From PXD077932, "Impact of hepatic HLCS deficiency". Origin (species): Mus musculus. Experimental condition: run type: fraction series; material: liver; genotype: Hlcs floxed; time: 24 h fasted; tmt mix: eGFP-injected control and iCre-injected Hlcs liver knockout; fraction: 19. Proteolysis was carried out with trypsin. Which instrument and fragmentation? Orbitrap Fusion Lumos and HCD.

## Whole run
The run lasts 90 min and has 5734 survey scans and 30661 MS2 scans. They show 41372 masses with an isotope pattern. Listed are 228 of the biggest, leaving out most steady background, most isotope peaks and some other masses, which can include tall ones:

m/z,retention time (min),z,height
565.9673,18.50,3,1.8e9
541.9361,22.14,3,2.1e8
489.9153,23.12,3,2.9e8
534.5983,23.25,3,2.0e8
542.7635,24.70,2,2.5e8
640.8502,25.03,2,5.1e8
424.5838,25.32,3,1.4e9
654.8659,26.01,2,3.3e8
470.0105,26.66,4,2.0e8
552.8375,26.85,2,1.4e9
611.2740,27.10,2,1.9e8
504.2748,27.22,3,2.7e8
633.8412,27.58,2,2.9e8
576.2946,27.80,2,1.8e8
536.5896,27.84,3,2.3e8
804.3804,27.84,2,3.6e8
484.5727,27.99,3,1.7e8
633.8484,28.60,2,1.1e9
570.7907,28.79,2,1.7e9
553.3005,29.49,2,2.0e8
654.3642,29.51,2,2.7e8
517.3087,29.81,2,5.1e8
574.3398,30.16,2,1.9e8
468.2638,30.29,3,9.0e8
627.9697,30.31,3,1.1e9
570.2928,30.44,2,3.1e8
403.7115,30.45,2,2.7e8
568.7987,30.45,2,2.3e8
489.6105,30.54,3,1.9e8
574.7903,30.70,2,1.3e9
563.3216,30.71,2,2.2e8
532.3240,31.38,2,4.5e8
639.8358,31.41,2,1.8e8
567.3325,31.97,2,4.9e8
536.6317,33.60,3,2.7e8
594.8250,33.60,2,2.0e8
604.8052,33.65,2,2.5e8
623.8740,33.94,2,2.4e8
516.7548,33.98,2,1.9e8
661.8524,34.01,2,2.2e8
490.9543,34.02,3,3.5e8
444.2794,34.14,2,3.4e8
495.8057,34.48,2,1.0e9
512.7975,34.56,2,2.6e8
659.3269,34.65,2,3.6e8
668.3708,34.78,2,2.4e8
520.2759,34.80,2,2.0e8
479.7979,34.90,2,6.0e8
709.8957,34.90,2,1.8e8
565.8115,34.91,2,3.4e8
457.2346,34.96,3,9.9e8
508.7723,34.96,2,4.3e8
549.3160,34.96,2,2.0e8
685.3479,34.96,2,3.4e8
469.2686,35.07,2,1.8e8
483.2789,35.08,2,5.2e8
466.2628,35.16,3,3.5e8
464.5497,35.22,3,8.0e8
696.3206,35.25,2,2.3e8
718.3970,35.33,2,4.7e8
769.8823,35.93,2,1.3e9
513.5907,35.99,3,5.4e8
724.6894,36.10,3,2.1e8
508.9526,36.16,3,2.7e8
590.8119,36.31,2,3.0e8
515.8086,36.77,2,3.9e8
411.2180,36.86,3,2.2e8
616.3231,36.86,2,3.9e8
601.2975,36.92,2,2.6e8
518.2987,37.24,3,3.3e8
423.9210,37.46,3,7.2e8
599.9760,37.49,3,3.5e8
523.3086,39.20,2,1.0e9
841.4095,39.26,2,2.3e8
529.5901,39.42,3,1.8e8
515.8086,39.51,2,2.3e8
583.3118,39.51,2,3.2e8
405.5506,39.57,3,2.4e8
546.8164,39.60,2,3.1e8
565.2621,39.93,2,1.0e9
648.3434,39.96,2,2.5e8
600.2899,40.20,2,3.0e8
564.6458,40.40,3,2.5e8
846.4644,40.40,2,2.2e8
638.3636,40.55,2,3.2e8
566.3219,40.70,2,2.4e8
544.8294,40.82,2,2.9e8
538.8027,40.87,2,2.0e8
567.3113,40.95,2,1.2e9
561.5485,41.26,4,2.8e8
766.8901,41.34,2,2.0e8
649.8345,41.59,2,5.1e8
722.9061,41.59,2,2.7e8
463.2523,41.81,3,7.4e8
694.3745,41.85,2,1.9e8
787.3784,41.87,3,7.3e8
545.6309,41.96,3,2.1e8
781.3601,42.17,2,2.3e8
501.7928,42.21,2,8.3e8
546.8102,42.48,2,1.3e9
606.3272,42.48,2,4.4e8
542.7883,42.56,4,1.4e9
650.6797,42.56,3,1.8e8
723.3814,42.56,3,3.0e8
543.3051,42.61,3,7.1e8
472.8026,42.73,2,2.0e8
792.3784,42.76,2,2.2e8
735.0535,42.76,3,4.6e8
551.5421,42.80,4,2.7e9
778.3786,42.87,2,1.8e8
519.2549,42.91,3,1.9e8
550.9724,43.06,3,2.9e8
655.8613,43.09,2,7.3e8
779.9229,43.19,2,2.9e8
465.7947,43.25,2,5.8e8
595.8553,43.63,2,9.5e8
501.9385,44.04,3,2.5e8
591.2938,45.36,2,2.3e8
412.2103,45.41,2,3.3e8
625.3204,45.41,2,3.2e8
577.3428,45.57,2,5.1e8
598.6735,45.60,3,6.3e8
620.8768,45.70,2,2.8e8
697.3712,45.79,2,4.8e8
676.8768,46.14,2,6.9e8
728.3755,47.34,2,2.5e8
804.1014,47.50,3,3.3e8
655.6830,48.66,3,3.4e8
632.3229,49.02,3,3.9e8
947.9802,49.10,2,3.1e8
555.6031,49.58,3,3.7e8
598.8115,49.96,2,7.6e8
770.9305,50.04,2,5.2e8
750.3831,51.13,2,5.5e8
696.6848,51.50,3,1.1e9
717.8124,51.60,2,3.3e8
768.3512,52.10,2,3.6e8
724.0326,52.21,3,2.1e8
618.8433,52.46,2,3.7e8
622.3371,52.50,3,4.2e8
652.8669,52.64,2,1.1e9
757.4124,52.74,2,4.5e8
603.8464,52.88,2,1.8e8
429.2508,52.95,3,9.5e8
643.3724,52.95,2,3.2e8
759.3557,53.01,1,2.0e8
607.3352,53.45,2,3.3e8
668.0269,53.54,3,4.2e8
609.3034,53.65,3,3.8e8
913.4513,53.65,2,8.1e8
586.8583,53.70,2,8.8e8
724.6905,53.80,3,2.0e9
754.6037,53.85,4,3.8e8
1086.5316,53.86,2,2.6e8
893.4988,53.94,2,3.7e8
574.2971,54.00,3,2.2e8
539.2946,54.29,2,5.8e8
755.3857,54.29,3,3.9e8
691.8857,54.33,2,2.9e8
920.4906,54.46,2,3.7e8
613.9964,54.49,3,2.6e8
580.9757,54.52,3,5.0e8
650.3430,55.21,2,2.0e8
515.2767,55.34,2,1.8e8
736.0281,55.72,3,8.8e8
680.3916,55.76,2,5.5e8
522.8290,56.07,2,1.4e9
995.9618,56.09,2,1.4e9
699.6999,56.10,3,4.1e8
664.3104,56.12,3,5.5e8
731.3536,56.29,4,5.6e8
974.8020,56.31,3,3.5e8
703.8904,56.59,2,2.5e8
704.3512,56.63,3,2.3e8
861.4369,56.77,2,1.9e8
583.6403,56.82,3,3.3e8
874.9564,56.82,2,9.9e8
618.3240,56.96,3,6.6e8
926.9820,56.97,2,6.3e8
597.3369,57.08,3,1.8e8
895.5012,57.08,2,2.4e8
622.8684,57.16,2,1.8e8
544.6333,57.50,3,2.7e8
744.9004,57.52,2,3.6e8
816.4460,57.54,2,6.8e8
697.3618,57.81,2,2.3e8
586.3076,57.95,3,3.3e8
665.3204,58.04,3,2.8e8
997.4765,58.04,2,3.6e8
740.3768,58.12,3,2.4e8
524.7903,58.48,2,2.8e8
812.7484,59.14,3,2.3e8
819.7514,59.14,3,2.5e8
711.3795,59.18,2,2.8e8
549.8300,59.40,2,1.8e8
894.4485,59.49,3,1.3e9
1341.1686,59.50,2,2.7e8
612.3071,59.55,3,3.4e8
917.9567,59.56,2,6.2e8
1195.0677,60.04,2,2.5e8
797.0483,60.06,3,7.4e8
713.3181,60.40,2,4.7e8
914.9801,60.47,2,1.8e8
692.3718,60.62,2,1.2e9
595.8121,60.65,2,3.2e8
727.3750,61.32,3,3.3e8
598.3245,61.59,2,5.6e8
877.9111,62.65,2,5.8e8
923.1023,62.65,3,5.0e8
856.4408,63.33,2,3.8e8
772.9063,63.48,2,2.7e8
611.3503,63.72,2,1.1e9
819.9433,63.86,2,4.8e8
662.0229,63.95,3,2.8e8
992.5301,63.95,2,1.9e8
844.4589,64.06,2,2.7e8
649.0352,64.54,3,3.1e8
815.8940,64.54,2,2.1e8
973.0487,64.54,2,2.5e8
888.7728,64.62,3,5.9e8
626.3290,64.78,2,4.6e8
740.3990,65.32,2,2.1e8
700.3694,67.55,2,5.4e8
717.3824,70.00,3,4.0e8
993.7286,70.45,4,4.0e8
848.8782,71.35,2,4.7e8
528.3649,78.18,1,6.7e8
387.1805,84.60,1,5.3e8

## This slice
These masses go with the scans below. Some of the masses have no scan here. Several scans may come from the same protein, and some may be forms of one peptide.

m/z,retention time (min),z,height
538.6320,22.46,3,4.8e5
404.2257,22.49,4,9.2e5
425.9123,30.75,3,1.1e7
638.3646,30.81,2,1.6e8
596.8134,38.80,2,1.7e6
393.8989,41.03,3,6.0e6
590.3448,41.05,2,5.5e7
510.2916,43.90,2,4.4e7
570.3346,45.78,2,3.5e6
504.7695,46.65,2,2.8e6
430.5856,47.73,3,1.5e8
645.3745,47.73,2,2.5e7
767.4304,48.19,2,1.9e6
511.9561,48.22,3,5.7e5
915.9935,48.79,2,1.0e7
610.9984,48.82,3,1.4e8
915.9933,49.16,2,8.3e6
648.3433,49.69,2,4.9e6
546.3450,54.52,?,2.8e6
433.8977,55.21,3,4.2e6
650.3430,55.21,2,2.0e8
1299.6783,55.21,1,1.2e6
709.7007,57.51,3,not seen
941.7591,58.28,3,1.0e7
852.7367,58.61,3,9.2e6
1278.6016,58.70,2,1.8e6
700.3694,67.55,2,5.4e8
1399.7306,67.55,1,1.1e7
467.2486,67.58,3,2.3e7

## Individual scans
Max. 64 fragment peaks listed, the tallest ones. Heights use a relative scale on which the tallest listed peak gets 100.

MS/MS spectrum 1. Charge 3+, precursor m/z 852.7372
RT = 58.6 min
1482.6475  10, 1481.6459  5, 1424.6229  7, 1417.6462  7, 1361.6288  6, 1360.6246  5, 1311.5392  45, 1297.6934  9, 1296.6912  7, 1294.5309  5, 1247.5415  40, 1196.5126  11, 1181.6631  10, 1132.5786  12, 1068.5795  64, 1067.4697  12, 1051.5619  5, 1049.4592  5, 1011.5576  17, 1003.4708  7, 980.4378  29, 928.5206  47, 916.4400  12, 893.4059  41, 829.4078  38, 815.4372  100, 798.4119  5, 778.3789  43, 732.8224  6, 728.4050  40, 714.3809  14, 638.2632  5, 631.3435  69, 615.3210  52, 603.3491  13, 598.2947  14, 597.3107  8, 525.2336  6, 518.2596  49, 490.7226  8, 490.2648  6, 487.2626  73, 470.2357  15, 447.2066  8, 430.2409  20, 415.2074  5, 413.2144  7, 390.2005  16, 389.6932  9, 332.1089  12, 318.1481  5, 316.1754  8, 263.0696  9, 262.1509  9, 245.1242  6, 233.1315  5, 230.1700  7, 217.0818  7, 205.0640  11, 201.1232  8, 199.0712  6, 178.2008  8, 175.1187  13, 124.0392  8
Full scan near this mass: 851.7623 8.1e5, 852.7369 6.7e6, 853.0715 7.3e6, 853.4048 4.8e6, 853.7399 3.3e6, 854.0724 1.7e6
Putative peptide: [TMT6plex]-C[Carbamidomethyl]QLM[Oxidation]DSSEDLGM[Oxidation]LSIQGPASR
Posterior probability: 99%
Alternatives: nothing close
Protein: Sarcosine dehydrogenase, mitochondrial (Sardh, Q99LB7)
Annotation: 175.1187 y1; 199.0712 internal SE-H2O; 201.1232 internal LS; 205.0640 internal GM[Oxidation]; 217.0818 internal SE; 230.1700 cleaved tag; 245.1242 y2-NH3; 262.1509 y2; 263.0696 internal M[Oxidation]D; 318.1481 internal LGM[Oxidation]; 332.1089 internal SED; 390.2005 b1; 413.2144 y4-NH3; 430.2409 y4; 470.2357 y5-NH3; 487.2626 y5; 490.2648 a2; 518.2596 b2; 597.3107 y6-H2O; 598.2947 y6-NH3; 603.3491 a3; 615.3210 y6; 631.3435 b3; 714.3809 b4-CH4SO; 728.4050 y7; 778.3789 b4; 798.4119 y8-NH3; 815.4372 y8; 829.4078 b5-CH4SO; 893.4059 b5; 916.4400 b6-CH4SO; 928.5206 y9; 980.4378 b6; 1003.4708 b7-CH4SO; 1011.5576 y10-CH4SO; 1049.4592 b7-H2O; 1067.4697 b7; 1068.5795 y11-CH4SO; 1132.5786 y11; 1181.6631 y12-CH4SO; 1196.5126 b8; 1247.5415 b9-CH4SO; 1296.6912 y13-CH4SO; 1297.6934 y13-CH4SO iso1; 1311.5392 b9; 1360.6246 b10-CH4SO; 1361.6288 b10-CH4SO iso1; 1417.6462 b11-CH4SO; 1424.6229 b10; 1481.6459 b11

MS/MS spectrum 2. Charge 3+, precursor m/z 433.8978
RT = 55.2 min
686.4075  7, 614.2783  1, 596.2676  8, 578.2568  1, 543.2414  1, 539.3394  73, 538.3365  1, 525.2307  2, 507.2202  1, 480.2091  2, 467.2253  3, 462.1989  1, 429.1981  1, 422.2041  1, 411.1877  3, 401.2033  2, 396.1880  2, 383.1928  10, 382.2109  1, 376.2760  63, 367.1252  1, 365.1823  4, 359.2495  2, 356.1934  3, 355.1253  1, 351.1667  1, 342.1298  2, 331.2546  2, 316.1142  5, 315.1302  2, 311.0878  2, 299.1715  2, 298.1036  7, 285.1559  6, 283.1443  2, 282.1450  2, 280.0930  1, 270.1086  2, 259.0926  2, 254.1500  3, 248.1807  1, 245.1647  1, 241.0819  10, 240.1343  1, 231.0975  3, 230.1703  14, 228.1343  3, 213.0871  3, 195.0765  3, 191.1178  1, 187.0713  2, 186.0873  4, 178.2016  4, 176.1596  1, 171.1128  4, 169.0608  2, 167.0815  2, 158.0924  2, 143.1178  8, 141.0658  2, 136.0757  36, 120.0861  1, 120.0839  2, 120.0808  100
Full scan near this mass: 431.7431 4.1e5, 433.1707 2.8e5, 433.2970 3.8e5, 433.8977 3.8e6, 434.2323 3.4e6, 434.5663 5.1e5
Putative peptide: EEGLNAFYK[TMT6plex]
Posterior probability: 99%
Alternatives: nothing close
Protein: Solute carrier family 25 member 3 (Slc25a3, Q8VEM8)
Annotation: 120.0808 immonium F; 136.0757 immonium Y; 143.1178 internal GL-CO; 158.0924 internal NA-CO; 169.0608 internal EG-H2O; 171.1128 internal GL; 186.0873 internal NA; 187.0713 internal EG; 228.1343 internal LN; 230.1703 cleaved tag; 231.0975 a2; 241.0819 b2-H2O; 259.0926 b2; 285.1559 internal GLN; 298.1036 b3-H2O; 299.1715 internal LNA; 316.1142 b3; 356.1934 internal GLNA; 359.2495 y1-NH3; 376.2760 y1; 401.2033 a4; 411.1877 b4-H2O; 429.1981 b4; 525.2307 b5-H2O; 539.3394 y2; 543.2414 b5; 596.2676 b6-H2O; 614.2783 b6; 686.4075 y3

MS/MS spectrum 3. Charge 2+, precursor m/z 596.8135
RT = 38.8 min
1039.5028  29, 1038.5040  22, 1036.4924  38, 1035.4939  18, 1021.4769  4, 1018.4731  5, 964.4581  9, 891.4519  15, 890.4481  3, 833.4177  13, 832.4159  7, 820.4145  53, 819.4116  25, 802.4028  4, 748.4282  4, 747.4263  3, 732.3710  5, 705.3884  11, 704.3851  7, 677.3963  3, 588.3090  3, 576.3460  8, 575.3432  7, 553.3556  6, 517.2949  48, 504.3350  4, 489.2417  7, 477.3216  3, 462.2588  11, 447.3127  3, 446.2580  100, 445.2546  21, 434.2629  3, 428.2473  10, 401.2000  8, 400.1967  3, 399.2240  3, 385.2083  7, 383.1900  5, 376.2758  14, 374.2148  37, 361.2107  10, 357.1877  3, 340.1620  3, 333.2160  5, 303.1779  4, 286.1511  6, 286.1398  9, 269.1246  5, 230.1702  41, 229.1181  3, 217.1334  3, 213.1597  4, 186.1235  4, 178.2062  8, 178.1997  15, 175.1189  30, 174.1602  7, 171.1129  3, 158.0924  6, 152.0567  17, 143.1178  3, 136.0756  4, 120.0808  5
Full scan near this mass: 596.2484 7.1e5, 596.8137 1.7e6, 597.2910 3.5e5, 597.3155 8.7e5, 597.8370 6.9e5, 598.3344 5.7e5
Putative peptide: [TMT6plex]-MTLEDAQR
Posterior probability: 99%
Alternatives: nothing close
Protein: Kynurenine formamidase (Afmid, Q8K4H1)
Annotation: 158.0924 y1-NH3; 175.1189 y1; 230.1702 cleaved tag; 286.1511 y2-NH3; 303.1779 y2; 333.2160 a1; 357.1877 y3-NH3; 361.2107 b1; 374.2148 y3; 434.2629 a2; 462.2588 b2; 489.2417 y4; 575.3432 b3; 704.3851 b4; 819.4116 b5; 832.4159 y7; 890.4481 b6

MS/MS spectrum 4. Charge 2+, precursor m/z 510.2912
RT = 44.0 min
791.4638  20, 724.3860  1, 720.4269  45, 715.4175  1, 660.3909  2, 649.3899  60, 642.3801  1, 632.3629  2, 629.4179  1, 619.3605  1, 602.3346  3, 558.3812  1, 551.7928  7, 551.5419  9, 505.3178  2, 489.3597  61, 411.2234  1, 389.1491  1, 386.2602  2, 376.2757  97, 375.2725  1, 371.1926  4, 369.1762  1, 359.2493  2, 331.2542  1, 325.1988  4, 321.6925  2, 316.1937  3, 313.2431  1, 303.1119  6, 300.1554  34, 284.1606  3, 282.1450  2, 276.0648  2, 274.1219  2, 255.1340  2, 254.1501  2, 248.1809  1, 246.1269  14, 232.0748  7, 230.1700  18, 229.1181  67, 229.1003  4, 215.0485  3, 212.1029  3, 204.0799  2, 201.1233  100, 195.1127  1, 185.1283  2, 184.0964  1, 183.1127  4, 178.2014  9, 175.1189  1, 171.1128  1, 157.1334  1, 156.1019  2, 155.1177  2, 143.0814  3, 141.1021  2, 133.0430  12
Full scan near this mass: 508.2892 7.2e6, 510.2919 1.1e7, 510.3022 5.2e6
Putative peptide: DLAAC[Carbamidomethyl]IK[TMT6plex]
Posterior probability: 98%
Alternatives: nothing close
Protein: Isocitrate dehydrogenase [NADP] cytoplasmic (Idh1, O88844)
Annotation: 133.0430 immonium C(cam); 143.0814 internal AA; 157.1334 internal LA-CO; 185.1283 internal LA; 201.1233 a2; 204.0799 internal AC[Carbamidomethyl]-CO; 229.1181 b2; 230.1700 cleaved tag; 232.0748 internal AC[Carbamidomethyl]; 246.1269 internal C[Carbamidomethyl]I-CO; 274.1219 internal C[Carbamidomethyl]I; 282.1450 b3-H2O; 300.1554 b3; 303.1119 internal AAC[Carbamidomethyl]; 359.2493 y1-NH3; 371.1926 b4; 376.2757 y1; 489.3597 y2; 632.3629 y3-NH3; 649.3899 y3; 720.4269 y4; 791.4638 y5

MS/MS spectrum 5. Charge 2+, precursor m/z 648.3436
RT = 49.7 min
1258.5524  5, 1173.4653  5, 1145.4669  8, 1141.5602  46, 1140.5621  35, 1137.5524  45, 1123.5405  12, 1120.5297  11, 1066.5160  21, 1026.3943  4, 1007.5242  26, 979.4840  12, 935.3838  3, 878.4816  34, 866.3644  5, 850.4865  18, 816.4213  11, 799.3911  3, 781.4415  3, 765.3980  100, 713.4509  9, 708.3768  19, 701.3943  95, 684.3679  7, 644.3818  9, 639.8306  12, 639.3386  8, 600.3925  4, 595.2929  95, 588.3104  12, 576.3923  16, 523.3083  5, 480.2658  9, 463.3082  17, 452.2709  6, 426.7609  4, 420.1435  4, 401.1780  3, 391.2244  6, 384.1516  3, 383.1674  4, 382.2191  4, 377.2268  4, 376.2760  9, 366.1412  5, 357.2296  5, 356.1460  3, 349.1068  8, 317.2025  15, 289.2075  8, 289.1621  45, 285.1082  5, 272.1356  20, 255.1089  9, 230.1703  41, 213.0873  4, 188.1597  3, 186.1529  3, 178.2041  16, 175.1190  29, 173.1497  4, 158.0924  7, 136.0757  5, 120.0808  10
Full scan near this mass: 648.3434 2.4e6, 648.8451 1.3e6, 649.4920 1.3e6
Putative peptide: [TMT6plex]-SYDLGIENR
Posterior probability: 99%
Alternatives: nothing close
Protein: Isocitrate dehydrogenase [NADP] cytoplasmic (Idh1, O88844)
Annotation: 136.0757 immonium Y; 158.0924 y1-NH3; 175.1190 y1; 230.1703 cleaved tag; 272.1356 y2-NH3; 289.1621 y2; 289.2075 a1; 317.2025 b1; 401.1780 y3-NH3; 452.2709 a2; 480.2658 b2; 588.3104 y5; 595.2929 b3; 639.3386 precursor-H2O++; 639.8306 precursor-NH3++; 684.3679 y6-NH3; 701.3943 y6; 708.3768 b4; 765.3980 b5; 799.3911 y7-NH3; 816.4213 y7; 850.4865 a6; 878.4816 b6; 979.4840 y8; 1007.5242 b7

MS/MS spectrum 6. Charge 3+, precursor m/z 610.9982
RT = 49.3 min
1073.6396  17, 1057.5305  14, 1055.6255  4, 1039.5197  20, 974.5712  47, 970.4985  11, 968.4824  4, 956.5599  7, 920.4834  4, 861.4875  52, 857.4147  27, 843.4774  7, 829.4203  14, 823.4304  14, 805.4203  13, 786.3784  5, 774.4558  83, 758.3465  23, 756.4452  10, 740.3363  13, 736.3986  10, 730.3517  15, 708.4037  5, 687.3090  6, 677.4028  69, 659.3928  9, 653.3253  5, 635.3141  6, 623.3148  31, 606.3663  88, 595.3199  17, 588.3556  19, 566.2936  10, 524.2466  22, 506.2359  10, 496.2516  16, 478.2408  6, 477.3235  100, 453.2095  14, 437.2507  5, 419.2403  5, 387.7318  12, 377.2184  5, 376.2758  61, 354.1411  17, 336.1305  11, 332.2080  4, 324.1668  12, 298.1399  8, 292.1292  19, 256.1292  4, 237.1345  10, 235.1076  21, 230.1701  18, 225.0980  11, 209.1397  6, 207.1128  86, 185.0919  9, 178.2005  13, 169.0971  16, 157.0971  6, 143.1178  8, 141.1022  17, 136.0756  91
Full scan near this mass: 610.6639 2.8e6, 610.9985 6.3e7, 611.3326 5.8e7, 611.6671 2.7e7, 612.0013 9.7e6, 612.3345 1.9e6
Putative peptide: AYGIESHVLSPAETK[TMT6plex]
Posterior probability: 99%
Alternatives: nothing close
Protein: Sarcosine dehydrogenase, mitochondrial (Sardh, Q99LB7)
Annotation: 136.0756 immonium Y; 141.1022 internal PA-CO; 157.0971 internal SP-CO; 169.0971 internal PA; 185.0919 internal SP; 207.1128 a2; 209.1397 internal HV-CO; 225.0980 internal SH; 230.1701 cleaved tag; 235.1076 b2; 237.1345 internal HV; 256.1292 internal SPA; 292.1292 b3; 298.1399 internal PAE; 324.1668 internal SHV; 336.1305 internal ESH-H2O; 354.1411 internal ESH; 376.2758 y1; 387.7318 y5++; 437.2507 internal SHVL; 453.2095 internal ESHV; 477.3235 y2; 588.3556 y3-H2O; 606.3663 y3; 659.3928 y4-H2O; 677.4028 y4; 730.3517 a7; 740.3363 b7-H2O; 756.4452 y5-H2O; 758.3465 b7; 774.4558 y5; 829.4203 a8; 843.4774 y6-H2O; 857.4147 b8; 861.4875 y6; 956.5599 y7-H2O; 970.4985 b9; 974.5712 y7; 1039.5197 b10-H2O; 1055.6255 y8-H2O; 1057.5305 b10; 1073.6396 y8

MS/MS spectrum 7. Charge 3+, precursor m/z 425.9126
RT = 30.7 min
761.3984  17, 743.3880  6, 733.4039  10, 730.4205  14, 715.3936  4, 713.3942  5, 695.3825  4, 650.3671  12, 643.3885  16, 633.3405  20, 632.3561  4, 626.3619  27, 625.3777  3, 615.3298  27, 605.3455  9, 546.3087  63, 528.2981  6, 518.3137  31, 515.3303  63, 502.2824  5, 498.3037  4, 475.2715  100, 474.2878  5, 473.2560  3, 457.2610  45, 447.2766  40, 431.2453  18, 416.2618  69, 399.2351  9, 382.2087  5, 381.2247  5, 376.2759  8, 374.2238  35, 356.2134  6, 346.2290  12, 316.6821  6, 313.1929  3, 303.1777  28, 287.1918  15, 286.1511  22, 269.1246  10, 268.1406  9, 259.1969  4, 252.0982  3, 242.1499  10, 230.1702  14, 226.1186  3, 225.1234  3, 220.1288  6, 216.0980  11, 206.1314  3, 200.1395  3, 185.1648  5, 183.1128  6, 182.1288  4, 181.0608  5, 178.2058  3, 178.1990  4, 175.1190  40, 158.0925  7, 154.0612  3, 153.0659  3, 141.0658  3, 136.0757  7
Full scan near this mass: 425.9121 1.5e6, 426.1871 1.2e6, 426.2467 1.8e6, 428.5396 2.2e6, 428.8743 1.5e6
Putative peptide: [TMT6plex]-GSTASQVLQR
Posterior probability: 99%
Alternatives: nothing close
Protein: Solute carrier family 25 member 3 (Slc25a3, Q8VEM8)
Annotation: 158.0925 y1-NH3; 175.1190 y1; 216.0980 internal SQ; 230.1702 cleaved tag; 242.1499 internal LQ; 259.1969 a1; 286.1511 y2-NH3; 287.1918 b1; 303.1777 y2; 346.2290 a2; 356.2134 b2-H2O; 374.2238 b2; 399.2351 y3-NH3; 416.2618 y3; 447.2766 a3; 457.2610 b3-H2O; 475.2715 b3; 498.3037 y4-NH3; 515.3303 y4; 518.3137 a4; 528.2981 b4-H2O; 546.3087 b4; 605.3455 a5; 615.3298 b5-H2O; 626.3619 y5-NH3; 633.3405 b5; 643.3885 y5; 713.3942 y6-NH3; 730.4205 y6; 733.4039 a6; 743.3880 b6-H2O; 761.3984 b6

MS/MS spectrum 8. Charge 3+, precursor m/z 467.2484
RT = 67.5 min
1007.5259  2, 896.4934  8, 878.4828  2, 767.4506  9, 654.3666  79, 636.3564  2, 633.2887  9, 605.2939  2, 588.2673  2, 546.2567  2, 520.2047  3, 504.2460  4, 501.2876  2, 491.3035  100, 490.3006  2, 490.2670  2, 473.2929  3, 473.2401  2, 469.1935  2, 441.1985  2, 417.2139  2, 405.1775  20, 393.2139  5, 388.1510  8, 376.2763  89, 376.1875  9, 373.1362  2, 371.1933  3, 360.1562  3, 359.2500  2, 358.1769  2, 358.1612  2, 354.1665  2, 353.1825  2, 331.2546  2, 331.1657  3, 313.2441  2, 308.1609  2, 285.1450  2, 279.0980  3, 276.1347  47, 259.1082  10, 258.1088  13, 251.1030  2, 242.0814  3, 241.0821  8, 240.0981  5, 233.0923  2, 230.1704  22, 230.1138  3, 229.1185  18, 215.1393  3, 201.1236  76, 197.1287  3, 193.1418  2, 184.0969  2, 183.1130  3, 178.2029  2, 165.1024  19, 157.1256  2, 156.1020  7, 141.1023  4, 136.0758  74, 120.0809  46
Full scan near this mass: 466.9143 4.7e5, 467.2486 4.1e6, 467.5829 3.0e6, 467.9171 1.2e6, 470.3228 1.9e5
Putative peptide: DIFQEIYDK[TMT6plex]
Posterior probability: 99%
Alternatives: nothing close
Protein: Isocitrate dehydrogenase [NADP] cytoplasmic (Idh1, O88844)
Annotation: 120.0809 immonium F; 136.0758 immonium Y; 201.1236 a2; 229.1185 b2; 230.1138 internal QE-CO; 230.1704 cleaved tag; 240.0981 internal QE-H2O; 251.1030 internal YD-CO; 258.1088 internal QE; 276.1347 internal FQ; 279.0980 internal YD; 353.1825 internal QEI-H2O; 358.1769 b3-H2O; 359.2500 y1-NH3; 371.1933 internal QEI; 376.1875 b3; 376.2763 y1; 405.1775 internal FQE; 473.2929 y2-H2O; 491.3035 y2; 504.2460 b4; 605.2939 a5; 633.2887 b5; 636.3564 y3-H2O; 654.3666 y3; 767.4506 y4; 878.4828 y5-H2O; 896.4934 y5; 1007.5259 y6-NH3

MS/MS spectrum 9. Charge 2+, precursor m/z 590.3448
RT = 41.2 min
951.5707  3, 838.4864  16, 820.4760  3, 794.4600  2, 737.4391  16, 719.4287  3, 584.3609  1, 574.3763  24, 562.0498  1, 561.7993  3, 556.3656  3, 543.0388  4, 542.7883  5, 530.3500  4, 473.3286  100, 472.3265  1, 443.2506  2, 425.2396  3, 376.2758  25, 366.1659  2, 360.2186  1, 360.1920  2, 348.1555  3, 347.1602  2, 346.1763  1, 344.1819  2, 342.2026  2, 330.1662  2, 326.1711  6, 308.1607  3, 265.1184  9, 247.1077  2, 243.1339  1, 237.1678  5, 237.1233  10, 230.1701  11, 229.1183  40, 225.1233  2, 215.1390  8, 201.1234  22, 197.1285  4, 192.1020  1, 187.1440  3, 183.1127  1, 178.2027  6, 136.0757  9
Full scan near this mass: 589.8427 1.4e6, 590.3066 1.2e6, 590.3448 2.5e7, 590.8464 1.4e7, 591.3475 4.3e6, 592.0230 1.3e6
Putative peptide: VEITYTPK[TMT6plex]
Posterior probability: 99%
Alternatives: nothing close
Protein: Isocitrate dehydrogenase [NADP] cytoplasmic (Idh1, O88844)
Annotation: 136.0757 immonium Y; 187.1440 internal IT-CO; 197.1285 internal IT-H2O; 201.1234 a2; 215.1390 internal IT; 225.1233 internal EI-H2O; 229.1183 b2; 230.1701 cleaved tag; 237.1233 internal TY-CO; 243.1339 internal EI; 247.1077 internal TY-H2O; 265.1184 internal TY; 326.1711 internal EIT-H2O; 342.2026 b3; 344.1819 internal EIT; 348.1555 internal TYT-H2O; 360.2186 y4-H2O++; 366.1659 internal TYT; 376.2758 y1; 425.2396 b4-H2O; 443.2506 b4; 473.3286 y2; 556.3656 y3-H2O; 574.3763 y3; 719.4287 y4-H2O; 737.4391 y4; 820.4760 y5-H2O; 838.4864 y5; 951.5707 y6

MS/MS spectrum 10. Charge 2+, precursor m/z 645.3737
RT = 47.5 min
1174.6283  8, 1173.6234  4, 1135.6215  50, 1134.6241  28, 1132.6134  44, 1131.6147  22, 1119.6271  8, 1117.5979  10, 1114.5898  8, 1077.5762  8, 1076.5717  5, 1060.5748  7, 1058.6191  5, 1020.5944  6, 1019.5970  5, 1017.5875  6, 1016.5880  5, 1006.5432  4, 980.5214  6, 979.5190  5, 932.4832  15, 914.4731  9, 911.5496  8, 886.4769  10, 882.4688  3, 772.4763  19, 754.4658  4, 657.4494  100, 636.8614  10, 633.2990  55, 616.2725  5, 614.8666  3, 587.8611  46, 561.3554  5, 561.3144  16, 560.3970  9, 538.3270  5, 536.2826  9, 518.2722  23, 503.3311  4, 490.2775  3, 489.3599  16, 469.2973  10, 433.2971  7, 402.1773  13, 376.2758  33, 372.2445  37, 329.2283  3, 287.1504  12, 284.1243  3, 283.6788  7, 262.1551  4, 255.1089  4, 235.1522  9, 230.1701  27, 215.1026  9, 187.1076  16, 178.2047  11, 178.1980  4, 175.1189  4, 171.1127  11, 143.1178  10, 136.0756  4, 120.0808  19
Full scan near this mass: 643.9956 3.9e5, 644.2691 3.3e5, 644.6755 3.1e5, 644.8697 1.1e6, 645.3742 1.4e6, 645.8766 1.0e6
Putative peptide: DVFRDPALK[TMT6plex]
Posterior probability: 99%
Alternatives: nothing close
Protein: Large ribosomal subunit protein eL27 (Rpl27, P61358)
Annotation: 120.0808 immonium F; 187.1076 a2; 215.1026 b2; 230.1701 cleaved tag; 284.1243 internal DPA; 329.2283 y4++; 376.2758 y1; 489.3599 y2; 490.2775 a4; 518.2722 b4; 538.3270 y7++; 560.3970 y3; 587.8611 y8++; 616.2725 b5-NH3; 633.2990 b5; 636.8614 precursor-NH3++; 657.4494 y4; 754.4658 y5-H2O; 772.4763 y5; 886.4769 a8; 911.5496 y6-NH3; 914.4731 b8; 1058.6191 y7-NH3

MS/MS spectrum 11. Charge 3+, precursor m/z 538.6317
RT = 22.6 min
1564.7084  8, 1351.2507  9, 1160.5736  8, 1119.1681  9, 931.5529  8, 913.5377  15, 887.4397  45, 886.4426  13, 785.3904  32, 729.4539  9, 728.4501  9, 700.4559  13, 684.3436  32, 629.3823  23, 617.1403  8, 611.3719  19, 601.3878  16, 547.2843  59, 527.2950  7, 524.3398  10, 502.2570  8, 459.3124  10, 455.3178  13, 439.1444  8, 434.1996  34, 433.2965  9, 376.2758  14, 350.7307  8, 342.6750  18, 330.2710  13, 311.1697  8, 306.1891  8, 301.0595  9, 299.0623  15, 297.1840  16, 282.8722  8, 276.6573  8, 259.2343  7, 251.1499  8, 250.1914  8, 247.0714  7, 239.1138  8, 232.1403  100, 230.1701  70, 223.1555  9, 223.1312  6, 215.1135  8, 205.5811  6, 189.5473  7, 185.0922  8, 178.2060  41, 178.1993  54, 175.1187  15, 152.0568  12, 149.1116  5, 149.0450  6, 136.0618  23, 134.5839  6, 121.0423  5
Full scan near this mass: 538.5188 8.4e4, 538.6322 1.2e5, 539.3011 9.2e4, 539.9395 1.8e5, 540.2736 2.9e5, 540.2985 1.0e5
Putative peptide: K[TMT6plex]PSSVTTHLSDGR
Posterior probability: 98%
Alternatives: nothing close
Protein: Neutral alpha-glucosidase C (Ganc, Q8BVW0)
Annotation: 175.1187 y1; 185.0922 internal PS; 215.1135 y2-NH3; 223.1555 internal HL-CO; 230.1701 cleaved tag; 232.1403 y2; 239.1138 internal TH; 251.1499 internal HL; 306.1891 b4-H2O++; 330.2710 a1; 342.6750 y6++; 434.1996 y4; 455.3178 b2; 524.3398 b3-H2O; 547.2843 y5; 601.3878 a4; 611.3719 b4-H2O; 629.3823 b4; 684.3436 y6; 700.4559 a5; 728.4501 b5; 785.3904 y7; 886.4426 y8

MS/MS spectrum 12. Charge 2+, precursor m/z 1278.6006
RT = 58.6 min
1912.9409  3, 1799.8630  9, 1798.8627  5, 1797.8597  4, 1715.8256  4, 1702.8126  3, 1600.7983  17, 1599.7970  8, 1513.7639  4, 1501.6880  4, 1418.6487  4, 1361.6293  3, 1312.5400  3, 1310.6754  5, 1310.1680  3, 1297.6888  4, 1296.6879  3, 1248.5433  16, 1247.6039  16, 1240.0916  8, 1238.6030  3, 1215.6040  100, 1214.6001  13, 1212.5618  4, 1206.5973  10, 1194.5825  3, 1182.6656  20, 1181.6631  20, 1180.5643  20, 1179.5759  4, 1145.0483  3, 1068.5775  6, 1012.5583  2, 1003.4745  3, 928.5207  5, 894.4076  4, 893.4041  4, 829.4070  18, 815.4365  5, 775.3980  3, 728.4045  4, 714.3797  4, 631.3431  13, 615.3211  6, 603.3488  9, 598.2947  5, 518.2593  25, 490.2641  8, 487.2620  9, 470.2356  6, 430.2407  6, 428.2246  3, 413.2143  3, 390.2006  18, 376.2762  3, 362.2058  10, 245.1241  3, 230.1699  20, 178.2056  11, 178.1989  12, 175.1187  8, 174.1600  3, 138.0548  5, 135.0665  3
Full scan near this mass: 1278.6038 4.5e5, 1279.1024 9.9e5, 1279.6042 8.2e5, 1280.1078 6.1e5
The same neutral mass as scan 1, in a different charge state and at about the same time. Shared peaks include that scan's b5, y1, y4, y5, y6, y7, y8 and y9.
Putative peptide: [TMT6plex]-C[Carbamidomethyl]QLM[Oxidation]DSSEDLGM[Oxidation]LSIQGPASR
Posterior probability: 98%
Alternatives: nothing close
Protein: Sarcosine dehydrogenase, mitochondrial (Sardh, Q99LB7)
Annotation: 175.1187 y1; 230.1699 cleaved tag; 245.1241 y2-NH3; 362.2058 a1; 390.2006 b1; 413.2143 y4-NH3; 430.2407 y4; 470.2356 y5-NH3; 487.2620 y5; 490.2641 a2; 518.2593 b2; 598.2947 y6-NH3; 603.3488 a3; 615.3211 y6; 631.3431 b3; 714.3797 b4-CH4SO; 728.4045 y7; 815.4365 y8; 829.4070 b5-CH4SO; 893.4041 b5; 894.4076 b5 iso1; 928.5207 y9; 1003.4745 b7-CH4SO; 1068.5775 y11-CH4SO; 1181.6631 y12-CH4SO; 1182.6656 y12-CH4SO iso1; 1296.6879 y13-CH4SO; 1297.6888 y13-CH4SO iso1; 1599.7970 y16-CH4SO

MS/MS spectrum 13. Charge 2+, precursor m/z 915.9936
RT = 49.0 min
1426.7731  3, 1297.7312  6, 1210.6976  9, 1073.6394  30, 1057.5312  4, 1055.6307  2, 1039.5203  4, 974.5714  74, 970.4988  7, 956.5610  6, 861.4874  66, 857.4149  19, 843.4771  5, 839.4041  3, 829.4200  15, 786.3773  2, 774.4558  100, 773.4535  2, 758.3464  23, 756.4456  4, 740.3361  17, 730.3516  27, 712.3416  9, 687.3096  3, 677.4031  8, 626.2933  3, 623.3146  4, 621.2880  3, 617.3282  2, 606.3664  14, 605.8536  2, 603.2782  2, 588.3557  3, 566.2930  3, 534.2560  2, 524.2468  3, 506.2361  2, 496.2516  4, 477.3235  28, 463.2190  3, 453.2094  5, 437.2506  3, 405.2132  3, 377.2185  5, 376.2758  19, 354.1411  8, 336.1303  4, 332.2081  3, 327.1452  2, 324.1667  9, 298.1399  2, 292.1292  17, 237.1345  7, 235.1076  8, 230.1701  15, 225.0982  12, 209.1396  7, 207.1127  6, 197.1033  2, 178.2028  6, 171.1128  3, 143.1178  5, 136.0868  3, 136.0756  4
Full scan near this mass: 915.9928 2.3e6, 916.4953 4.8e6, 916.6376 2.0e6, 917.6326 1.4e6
The same neutral mass as scan 6, in a different charge state and at about the same time. Recurring here: scan 6's y1, y2, y3, y4, y5, y6, y7 and y8.
Putative peptide: AYGIESHVLSPAETK[TMT6plex]
Posterior probability: 99%
Alternatives: nothing close
Protein: Sarcosine dehydrogenase, mitochondrial (Sardh, Q99LB7)
Annotation: 136.0756 immonium Y; 143.1178 internal GI-CO; 171.1128 internal GI; 197.1033 internal SH-CO; 207.1127 a2; 209.1396 internal HV-CO; 225.0982 internal SH; 230.1701 cleaved tag; 235.1076 b2; 237.1345 internal HV; 292.1292 b3; 298.1399 internal PAE; 324.1667 internal SHV; 336.1303 internal ESH-H2O; 354.1411 internal ESH; 376.2758 y1; 377.2185 a4; 405.2132 b4; 437.2506 internal SHVL; 453.2094 internal ESHV; 463.2190 internal YGIE; 477.3235 y2; 534.2560 b5; 588.3557 y3-H2O; 603.2782 b6-H2O; 605.8536 y9++; 606.3664 y3; 621.2880 b6; 677.4031 y4; 730.3516 a7; 740.3361 b7-H2O; 756.4456 y5-H2O; 758.3464 b7; 774.4558 y5; 829.4200 a8; 839.4041 b8-H2O; 843.4771 y6-H2O; 857.4149 b8; 861.4874 y6; 956.5610 y7-H2O; 970.4988 b9; 974.5714 y7; 1039.5203 b10-H2O; 1055.6307 y8-H2O; 1057.5312 b10; 1073.6394 y8; 1210.6976 y9; 1297.7312 y10; 1426.7731 y11

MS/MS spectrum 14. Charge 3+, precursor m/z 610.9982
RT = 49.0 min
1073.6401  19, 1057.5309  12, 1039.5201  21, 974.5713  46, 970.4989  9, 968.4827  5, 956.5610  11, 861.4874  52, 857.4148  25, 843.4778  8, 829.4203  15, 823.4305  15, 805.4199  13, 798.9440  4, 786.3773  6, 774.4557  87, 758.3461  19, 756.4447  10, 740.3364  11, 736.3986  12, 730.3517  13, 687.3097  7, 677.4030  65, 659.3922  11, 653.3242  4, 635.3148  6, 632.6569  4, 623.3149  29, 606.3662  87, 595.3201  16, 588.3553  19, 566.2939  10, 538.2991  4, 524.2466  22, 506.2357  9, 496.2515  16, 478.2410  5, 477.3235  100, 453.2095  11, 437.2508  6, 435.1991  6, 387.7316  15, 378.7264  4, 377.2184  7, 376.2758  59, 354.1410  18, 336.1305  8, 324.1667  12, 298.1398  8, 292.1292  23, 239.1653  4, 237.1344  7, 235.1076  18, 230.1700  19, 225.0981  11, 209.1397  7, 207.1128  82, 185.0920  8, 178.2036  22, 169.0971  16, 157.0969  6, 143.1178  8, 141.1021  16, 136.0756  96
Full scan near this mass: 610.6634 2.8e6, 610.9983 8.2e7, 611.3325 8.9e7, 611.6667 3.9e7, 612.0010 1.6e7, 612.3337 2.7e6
Same precursor as scan 6 and at about the same time. The peaks in common include scan 6's y2, y3, y4, y5, y5++, y6, y7 and y8.
Putative peptide: AYGIESHVLSPAETK[TMT6plex]
Posterior probability: 99%
Alternatives: nothing close
Protein: Sarcosine dehydrogenase, mitochondrial (Sardh, Q99LB7)
Annotation: 136.0756 immonium Y; 141.1021 internal PA-CO; 157.0969 internal SP-CO; 169.0971 internal PA; 185.0920 internal SP; 207.1128 a2; 209.1397 internal HV-CO; 225.0981 internal SH; 230.1700 cleaved tag; 235.1076 b2; 237.1344 internal HV; 239.1653 y2++; 292.1292 b3; 298.1398 internal PAE; 324.1667 internal SHV; 336.1305 internal ESH-H2O; 354.1410 internal ESH; 376.2758 y1; 378.7264 y5-H2O++; 387.7316 y5++; 437.2508 internal SHVL; 453.2095 internal ESHV; 477.3235 y2; 588.3553 y3-H2O; 606.3662 y3; 659.3922 y4-H2O; 677.4030 y4; 730.3517 a7; 740.3364 b7-H2O; 756.4447 y5-H2O; 758.3461 b7; 774.4557 y5; 798.9440 y13++; 829.4203 a8; 843.4778 y6-H2O; 857.4148 b8; 861.4874 y6; 956.5610 y7-H2O; 970.4989 b9; 974.5713 y7; 1039.5201 b10-H2O; 1057.5309 b10; 1073.6401 y8

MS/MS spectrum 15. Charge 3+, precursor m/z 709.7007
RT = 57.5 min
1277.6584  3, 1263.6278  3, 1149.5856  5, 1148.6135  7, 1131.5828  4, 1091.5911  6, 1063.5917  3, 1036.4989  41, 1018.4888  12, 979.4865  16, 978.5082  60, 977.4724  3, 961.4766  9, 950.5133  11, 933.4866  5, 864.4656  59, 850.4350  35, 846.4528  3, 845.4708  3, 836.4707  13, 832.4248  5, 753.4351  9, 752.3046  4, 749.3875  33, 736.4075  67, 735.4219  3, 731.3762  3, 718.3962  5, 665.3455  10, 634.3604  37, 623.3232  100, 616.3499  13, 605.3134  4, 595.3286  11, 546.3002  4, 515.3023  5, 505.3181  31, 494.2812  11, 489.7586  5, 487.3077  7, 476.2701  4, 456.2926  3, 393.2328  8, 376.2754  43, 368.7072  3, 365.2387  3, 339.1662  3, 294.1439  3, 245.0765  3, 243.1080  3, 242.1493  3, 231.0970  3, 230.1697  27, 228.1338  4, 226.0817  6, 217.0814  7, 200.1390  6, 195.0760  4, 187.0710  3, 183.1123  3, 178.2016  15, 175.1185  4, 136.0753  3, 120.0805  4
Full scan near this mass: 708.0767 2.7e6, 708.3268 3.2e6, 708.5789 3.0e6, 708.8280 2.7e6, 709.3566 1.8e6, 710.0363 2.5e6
Putative peptide: [TMT6plex]-YTELQNLGETDEEK[TMT6plex]
Posterior probability: 99%
Alternatives: nothing close
Protein: Small ribosomal subunit protein mS23 (Mrps23, Q8VE22)
Annotation: 136.0753 immonium Y; 187.0710 internal GE; 200.1390 internal NL-CO; 217.0814 internal TD; 228.1338 internal NL; 230.1697 cleaved tag; 231.0970 internal TE; 242.1493 internal LQ; 243.1080 internal QN; 245.0765 internal DE; 365.2387 a1; 376.2754 y1; 393.2328 b1; 476.2701 b2-H2O; 487.3077 y2-H2O; 494.2812 b2; 505.3181 y2; 595.3286 a3; 605.3134 b3-H2O; 616.3499 y3-H2O; 623.3232 b3; 634.3604 y3; 718.3962 b4-H2O; 731.3762 y4-H2O; 736.4075 b4; 749.3875 y4; 832.4248 y5-H2O; 836.4707 a5; 846.4528 b5-H2O; 850.4350 y5; 864.4656 b5; 950.5133 a6; 961.4766 b6-NH3; 978.5082 b6; 979.4865 y6; 1018.4888 y7-H2O; 1036.4989 y7; 1063.5917 a7; 1091.5911 b7; 1131.5828 b8-NH3; 1148.6135 b8; 1149.5856 y8; 1263.6278 y9; 1277.6584 b9

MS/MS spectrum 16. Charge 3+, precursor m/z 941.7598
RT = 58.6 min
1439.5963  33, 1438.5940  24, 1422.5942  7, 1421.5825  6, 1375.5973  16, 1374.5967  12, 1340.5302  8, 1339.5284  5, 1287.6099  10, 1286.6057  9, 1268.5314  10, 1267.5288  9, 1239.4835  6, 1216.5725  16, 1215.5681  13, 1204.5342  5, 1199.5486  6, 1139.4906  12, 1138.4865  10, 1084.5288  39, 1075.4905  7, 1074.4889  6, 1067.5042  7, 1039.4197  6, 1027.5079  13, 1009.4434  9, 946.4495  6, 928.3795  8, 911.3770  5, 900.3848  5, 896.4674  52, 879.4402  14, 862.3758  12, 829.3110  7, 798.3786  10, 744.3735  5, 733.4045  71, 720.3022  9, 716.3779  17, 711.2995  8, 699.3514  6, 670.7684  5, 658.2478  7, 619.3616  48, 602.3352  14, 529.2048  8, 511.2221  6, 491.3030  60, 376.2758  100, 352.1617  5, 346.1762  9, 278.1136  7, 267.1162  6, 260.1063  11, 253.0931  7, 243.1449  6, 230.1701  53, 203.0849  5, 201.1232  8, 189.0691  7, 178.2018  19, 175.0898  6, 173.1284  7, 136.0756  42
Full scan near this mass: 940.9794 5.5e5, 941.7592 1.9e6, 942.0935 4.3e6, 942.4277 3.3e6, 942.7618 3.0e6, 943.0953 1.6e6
Putative peptide: VTYM[Oxidation]VHDFEEGGGVAMGMYNQDK[TMT6plex]
Posterior probability: 99%
Alternatives: nothing close
Protein: Isocitrate dehydrogenase [NADP] cytoplasmic (Idh1, O88844)
Annotation: 136.0756 immonium Y; 173.1284 a2; 175.0898 internal AM-CO; 189.0691 internal MG; 201.1232 b2; 203.0849 internal AM; 230.1701 cleaved tag; 253.0931 internal HD; 260.1063 internal AMG; 278.1136 internal YN; 346.1762 b3-H2O; 352.1617 internal VHD; 376.2758 y1; 491.3030 y2; 511.2221 b4; 529.2048 internal HDFE; 602.3352 y3-NH3; 619.3616 y3; 716.3779 y4-NH3; 733.4045 y4; 798.3786 b7-CH4SO; 862.3758 b7; 879.4402 y5-NH3; 896.4674 y5; 1009.4434 b8; 1027.5079 y6; 1067.5042 y7-NH3; 1074.4889 b9-CH4SO; 1075.4905 b9-CH4SO iso1; 1084.5288 y7; 1138.4865 b9; 1139.4906 b9 iso1; 1215.5681 y8; 1216.5725 y8 iso1; 1267.5288 b10; 1268.5314 b10 iso1; 1286.6057 y9; 1287.6099 y9 iso1; 1374.5967 b13-CH4SO; 1375.5973 b13-CH4SO iso1; 1438.5940 b13; 1439.5963 b13 iso1

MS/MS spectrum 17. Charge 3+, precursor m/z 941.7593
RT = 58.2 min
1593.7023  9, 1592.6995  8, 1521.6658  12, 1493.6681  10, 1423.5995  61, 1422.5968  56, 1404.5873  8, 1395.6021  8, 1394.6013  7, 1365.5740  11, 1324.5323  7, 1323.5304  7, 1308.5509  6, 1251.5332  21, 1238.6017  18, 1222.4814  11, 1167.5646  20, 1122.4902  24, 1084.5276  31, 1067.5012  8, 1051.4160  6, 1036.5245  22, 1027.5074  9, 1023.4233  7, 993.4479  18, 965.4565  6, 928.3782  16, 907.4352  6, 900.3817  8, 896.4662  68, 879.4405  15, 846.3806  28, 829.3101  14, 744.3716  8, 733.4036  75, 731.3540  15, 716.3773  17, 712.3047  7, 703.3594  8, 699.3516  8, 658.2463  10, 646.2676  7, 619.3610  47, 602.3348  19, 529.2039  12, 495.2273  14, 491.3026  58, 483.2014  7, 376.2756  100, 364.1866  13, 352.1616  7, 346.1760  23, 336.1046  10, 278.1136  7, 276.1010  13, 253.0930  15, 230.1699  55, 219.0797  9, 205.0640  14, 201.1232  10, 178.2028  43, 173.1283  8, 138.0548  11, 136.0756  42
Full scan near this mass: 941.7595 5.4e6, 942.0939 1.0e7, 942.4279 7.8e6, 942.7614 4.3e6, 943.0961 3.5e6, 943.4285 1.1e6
The same precursor as scan 16 and at about the same time. A modification may sit on another residue here, which would move the fragments between the two sites. The peaks in common include that scan's b2, y1, y2, y3, y4, y5, y6 and y7.
Putative peptide: VTYMVHDFEEGGGVAM[Oxidation]GMYNQDK[TMT6plex]
Posterior probability: 99%
Alternatives: nothing close
Protein: Isocitrate dehydrogenase [NADP] cytoplasmic (Idh1, O88844)
Annotation: 136.0756 immonium Y; 173.1283 a2; 201.1232 b2; 205.0640 internal M[Oxidation]G; 219.0797 internal AM[Oxidation]; 230.1699 cleaved tag; 253.0930 internal HD; 276.1010 internal AM[Oxidation]G; 278.1136 internal YN; 336.1046 internal M[Oxidation]GM; 346.1760 b3-H2O; 352.1616 internal VHD; 364.1866 b3; 376.2756 y1; 483.2014 internal MVHD; 491.3026 y2; 495.2273 b4; 529.2039 internal HDFE; 602.3348 y3-NH3; 619.3610 y3; 703.3594 a6; 716.3773 y4-NH3; 731.3540 b6; 733.4036 y4; 846.3806 b7; 879.4405 y5-NH3; 896.4662 y5; 965.4565 a8; 993.4479 b8; 1027.5074 y6; 1067.5012 y7-NH3; 1084.5276 y7; 1122.4902 b9; 1167.5646 y8-CH4SO; 1238.6017 y9-CH4SO; 1251.5332 b10; 1308.5509 b11; 1365.5740 b12; 1394.6013 a13; 1395.6021 a13 iso1; 1404.5873 b13-H2O; 1422.5968 b13; 1423.5995 b13 iso1; 1493.6681 a14; 1521.6658 b14; 1592.6995 b15; 1593.7023 b15 iso1

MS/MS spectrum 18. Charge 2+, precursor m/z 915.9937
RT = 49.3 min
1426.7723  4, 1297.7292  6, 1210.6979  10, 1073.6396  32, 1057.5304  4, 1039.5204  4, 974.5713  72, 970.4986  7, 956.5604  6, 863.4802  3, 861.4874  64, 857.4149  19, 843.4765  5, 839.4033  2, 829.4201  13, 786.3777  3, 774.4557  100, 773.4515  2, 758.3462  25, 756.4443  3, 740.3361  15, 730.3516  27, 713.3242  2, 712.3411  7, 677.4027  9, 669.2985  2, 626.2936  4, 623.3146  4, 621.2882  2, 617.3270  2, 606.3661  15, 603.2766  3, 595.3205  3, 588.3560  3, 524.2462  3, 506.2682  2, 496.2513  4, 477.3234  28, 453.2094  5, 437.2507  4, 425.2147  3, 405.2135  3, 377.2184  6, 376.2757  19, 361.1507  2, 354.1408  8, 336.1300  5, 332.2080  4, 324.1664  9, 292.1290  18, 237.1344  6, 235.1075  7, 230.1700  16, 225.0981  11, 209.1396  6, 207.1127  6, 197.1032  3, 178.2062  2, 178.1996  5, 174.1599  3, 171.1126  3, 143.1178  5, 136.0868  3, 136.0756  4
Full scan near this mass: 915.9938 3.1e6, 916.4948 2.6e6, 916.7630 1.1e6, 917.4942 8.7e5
Same neutral mass as scan 6, at another charge and at about the same time. Shared peaks include that scan's y1, y2, y3, y4, y5, y6, y7 and y8.
Putative peptide: AYGIESHVLSPAETK[TMT6plex]
Posterior probability: 99%
Alternatives: nothing close
Protein: Sarcosine dehydrogenase, mitochondrial (Sardh, Q99LB7)
Annotation: 136.0756 immonium Y; 143.1178 internal GI-CO; 171.1126 internal GI; 197.1032 internal SH-CO; 207.1127 a2; 209.1396 internal HV-CO; 225.0981 internal SH; 230.1700 cleaved tag; 235.1075 b2; 237.1344 internal HV; 292.1290 b3; 324.1664 internal SHV; 336.1300 internal ESH-H2O; 354.1408 internal ESH; 376.2757 y1; 377.2184 a4; 405.2135 b4; 437.2507 internal SHVL; 453.2094 internal ESHV; 477.3234 y2; 588.3560 y3-H2O; 603.2766 b6-H2O; 606.3661 y3; 621.2882 b6; 677.4027 y4; 730.3516 a7; 740.3361 b7-H2O; 756.4443 y5-H2O; 758.3462 b7; 774.4557 y5; 829.4201 a8; 839.4033 b8-H2O; 843.4765 y6-H2O; 857.4149 b8; 861.4874 y6; 956.5604 y7-H2O; 970.4986 b9; 974.5713 y7; 1039.5204 b10-H2O; 1057.5304 b10; 1073.6396 y8; 1210.6979 y9; 1297.7292 y10; 1426.7723 y11

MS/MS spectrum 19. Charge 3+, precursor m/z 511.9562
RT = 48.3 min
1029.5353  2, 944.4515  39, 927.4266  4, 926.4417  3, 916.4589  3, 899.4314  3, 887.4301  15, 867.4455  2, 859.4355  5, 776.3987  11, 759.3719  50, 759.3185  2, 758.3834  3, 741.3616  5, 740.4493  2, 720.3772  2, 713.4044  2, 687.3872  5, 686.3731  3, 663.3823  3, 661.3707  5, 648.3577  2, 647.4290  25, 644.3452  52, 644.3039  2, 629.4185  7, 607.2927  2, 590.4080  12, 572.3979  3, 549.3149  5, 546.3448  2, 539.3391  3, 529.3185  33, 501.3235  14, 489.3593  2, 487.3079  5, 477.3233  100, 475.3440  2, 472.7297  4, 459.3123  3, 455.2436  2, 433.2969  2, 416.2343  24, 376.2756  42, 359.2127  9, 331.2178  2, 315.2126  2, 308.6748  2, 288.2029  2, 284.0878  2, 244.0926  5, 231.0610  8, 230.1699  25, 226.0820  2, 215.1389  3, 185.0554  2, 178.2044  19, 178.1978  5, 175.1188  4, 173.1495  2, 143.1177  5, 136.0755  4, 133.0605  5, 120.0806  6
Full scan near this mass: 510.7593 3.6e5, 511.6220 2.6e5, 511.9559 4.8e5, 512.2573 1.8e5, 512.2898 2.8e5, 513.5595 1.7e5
Putative peptide: [TMT6plex]-EGLDDQGLTK[TMT6plex]
Posterior probability: 99%
Alternatives: nothing close
Protein: Polypyrimidine tract-binding protein 2 (Ptbp2, Q91Z31)
Annotation: 215.1389 internal LT; 230.1699 cleaved tag; 231.0610 internal DD; 244.0926 internal DQ; 315.2126 y4-H2O++; 331.2178 a1; 359.2127 b1; 376.2756 y1; 416.2343 b2; 459.3123 y2-H2O; 477.3233 y2; 501.3235 a3; 529.3185 b3; 572.3979 y3-H2O; 590.4080 y3; 629.4185 y4-H2O; 644.3452 b4; 647.4290 y4; 741.3616 b5-H2O; 759.3719 b5; 859.4355 a6; 887.4301 b6; 916.4589 a7; 926.4417 b7-H2O; 927.4266 b7-NH3; 944.4515 b7

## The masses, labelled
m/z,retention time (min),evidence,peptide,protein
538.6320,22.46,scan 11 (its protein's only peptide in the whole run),K[TMT6plex]PSSVTTHLSDGR,Ganc (rests on one peptide)
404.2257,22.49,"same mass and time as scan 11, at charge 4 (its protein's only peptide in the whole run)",K[TMT6plex]PSSVTTHLSDGR,Ganc (rests on one peptide)
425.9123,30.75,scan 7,[TMT6plex]-GSTASQVLQR,Slc25a3
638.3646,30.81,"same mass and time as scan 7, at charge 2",[TMT6plex]-GSTASQVLQR,Slc25a3
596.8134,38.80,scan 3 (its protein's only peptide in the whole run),[TMT6plex]-MTLEDAQR,Afmid (rests on one peptide)
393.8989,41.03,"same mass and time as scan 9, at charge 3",VEITYTPK[TMT6plex],Idh1
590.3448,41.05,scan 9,VEITYTPK[TMT6plex],Idh1
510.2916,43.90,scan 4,DLAAC[Carbamidomethyl]IK[TMT6plex],Idh1
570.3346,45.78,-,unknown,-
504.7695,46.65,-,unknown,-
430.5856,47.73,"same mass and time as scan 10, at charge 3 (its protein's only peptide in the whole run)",DVFRDPALK[TMT6plex],Rpl27 (rests on one peptide)
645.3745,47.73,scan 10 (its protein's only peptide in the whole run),DVFRDPALK[TMT6plex],Rpl27 (rests on one peptide)
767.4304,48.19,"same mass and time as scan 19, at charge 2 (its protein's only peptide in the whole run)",[TMT6plex]-EGLDDQGLTK[TMT6plex],Ptbp2 (rests on one peptide)
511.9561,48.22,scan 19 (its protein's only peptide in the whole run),[TMT6plex]-EGLDDQGLTK[TMT6plex],Ptbp2 (rests on one peptide)
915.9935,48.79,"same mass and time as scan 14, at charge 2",AYGIESHVLSPAETK[TMT6plex],Sardh
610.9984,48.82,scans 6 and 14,AYGIESHVLSPAETK[TMT6plex],Sardh
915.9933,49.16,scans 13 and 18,AYGIESHVLSPAETK[TMT6plex],Sardh
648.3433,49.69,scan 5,[TMT6plex]-SYDLGIENR,Idh1
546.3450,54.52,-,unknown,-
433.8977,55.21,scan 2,EEGLNAFYK[TMT6plex],Slc25a3
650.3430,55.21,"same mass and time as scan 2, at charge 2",EEGLNAFYK[TMT6plex],Slc25a3
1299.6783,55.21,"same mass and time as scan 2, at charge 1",EEGLNAFYK[TMT6plex],Slc25a3
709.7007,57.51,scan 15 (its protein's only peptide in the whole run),[TMT6plex]-YTELQNLGETDEEK[TMT6plex],Mrps23 (rests on one peptide)
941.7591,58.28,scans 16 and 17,VTYMVHDFEEGGGVAM[Oxidation]GMYNQDK[TMT6plex],Idh1
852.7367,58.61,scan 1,[TMT6plex]-C[Carbamidomethyl]QLM[Oxidation]DSSEDLGM[Oxidation]LSIQGPASR,Sardh
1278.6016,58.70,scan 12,[TMT6plex]-C[Carbamidomethyl]QLM[Oxidation]DSSEDLGM[Oxidation]LSIQGPASR,Sardh
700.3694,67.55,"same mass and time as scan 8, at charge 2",DIFQEIYDK[TMT6plex],Idh1
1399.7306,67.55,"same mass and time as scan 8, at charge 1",DIFQEIYDK[TMT6plex],Idh1
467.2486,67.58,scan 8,DIFQEIYDK[TMT6plex],Idh1

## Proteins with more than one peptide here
- Scans 1, 6, 12, 13, 14 and 18: 2 peptides of Sarcosine dehydrogenase, mitochondrial (Sardh, Q99LB7). These scans cover residues 175-189 and 672-692 of its 919 residues.
- Scans 2 and 7: 2 peptides of Solute carrier family 25 member 3 (Slc25a3, Q8VEM8). These scans cover residues 205-213 and 291-300 of its 357 residues.
- Scans 4, 5, 8, 9, 16 and 17: 5 peptides of Isocitrate dehydrogenase [NADP] cytoplasmic (Idh1, O88844). These scans cover residues 41-49, 152-159, 165-187, 225-233 and 375-381 of its 414 residues.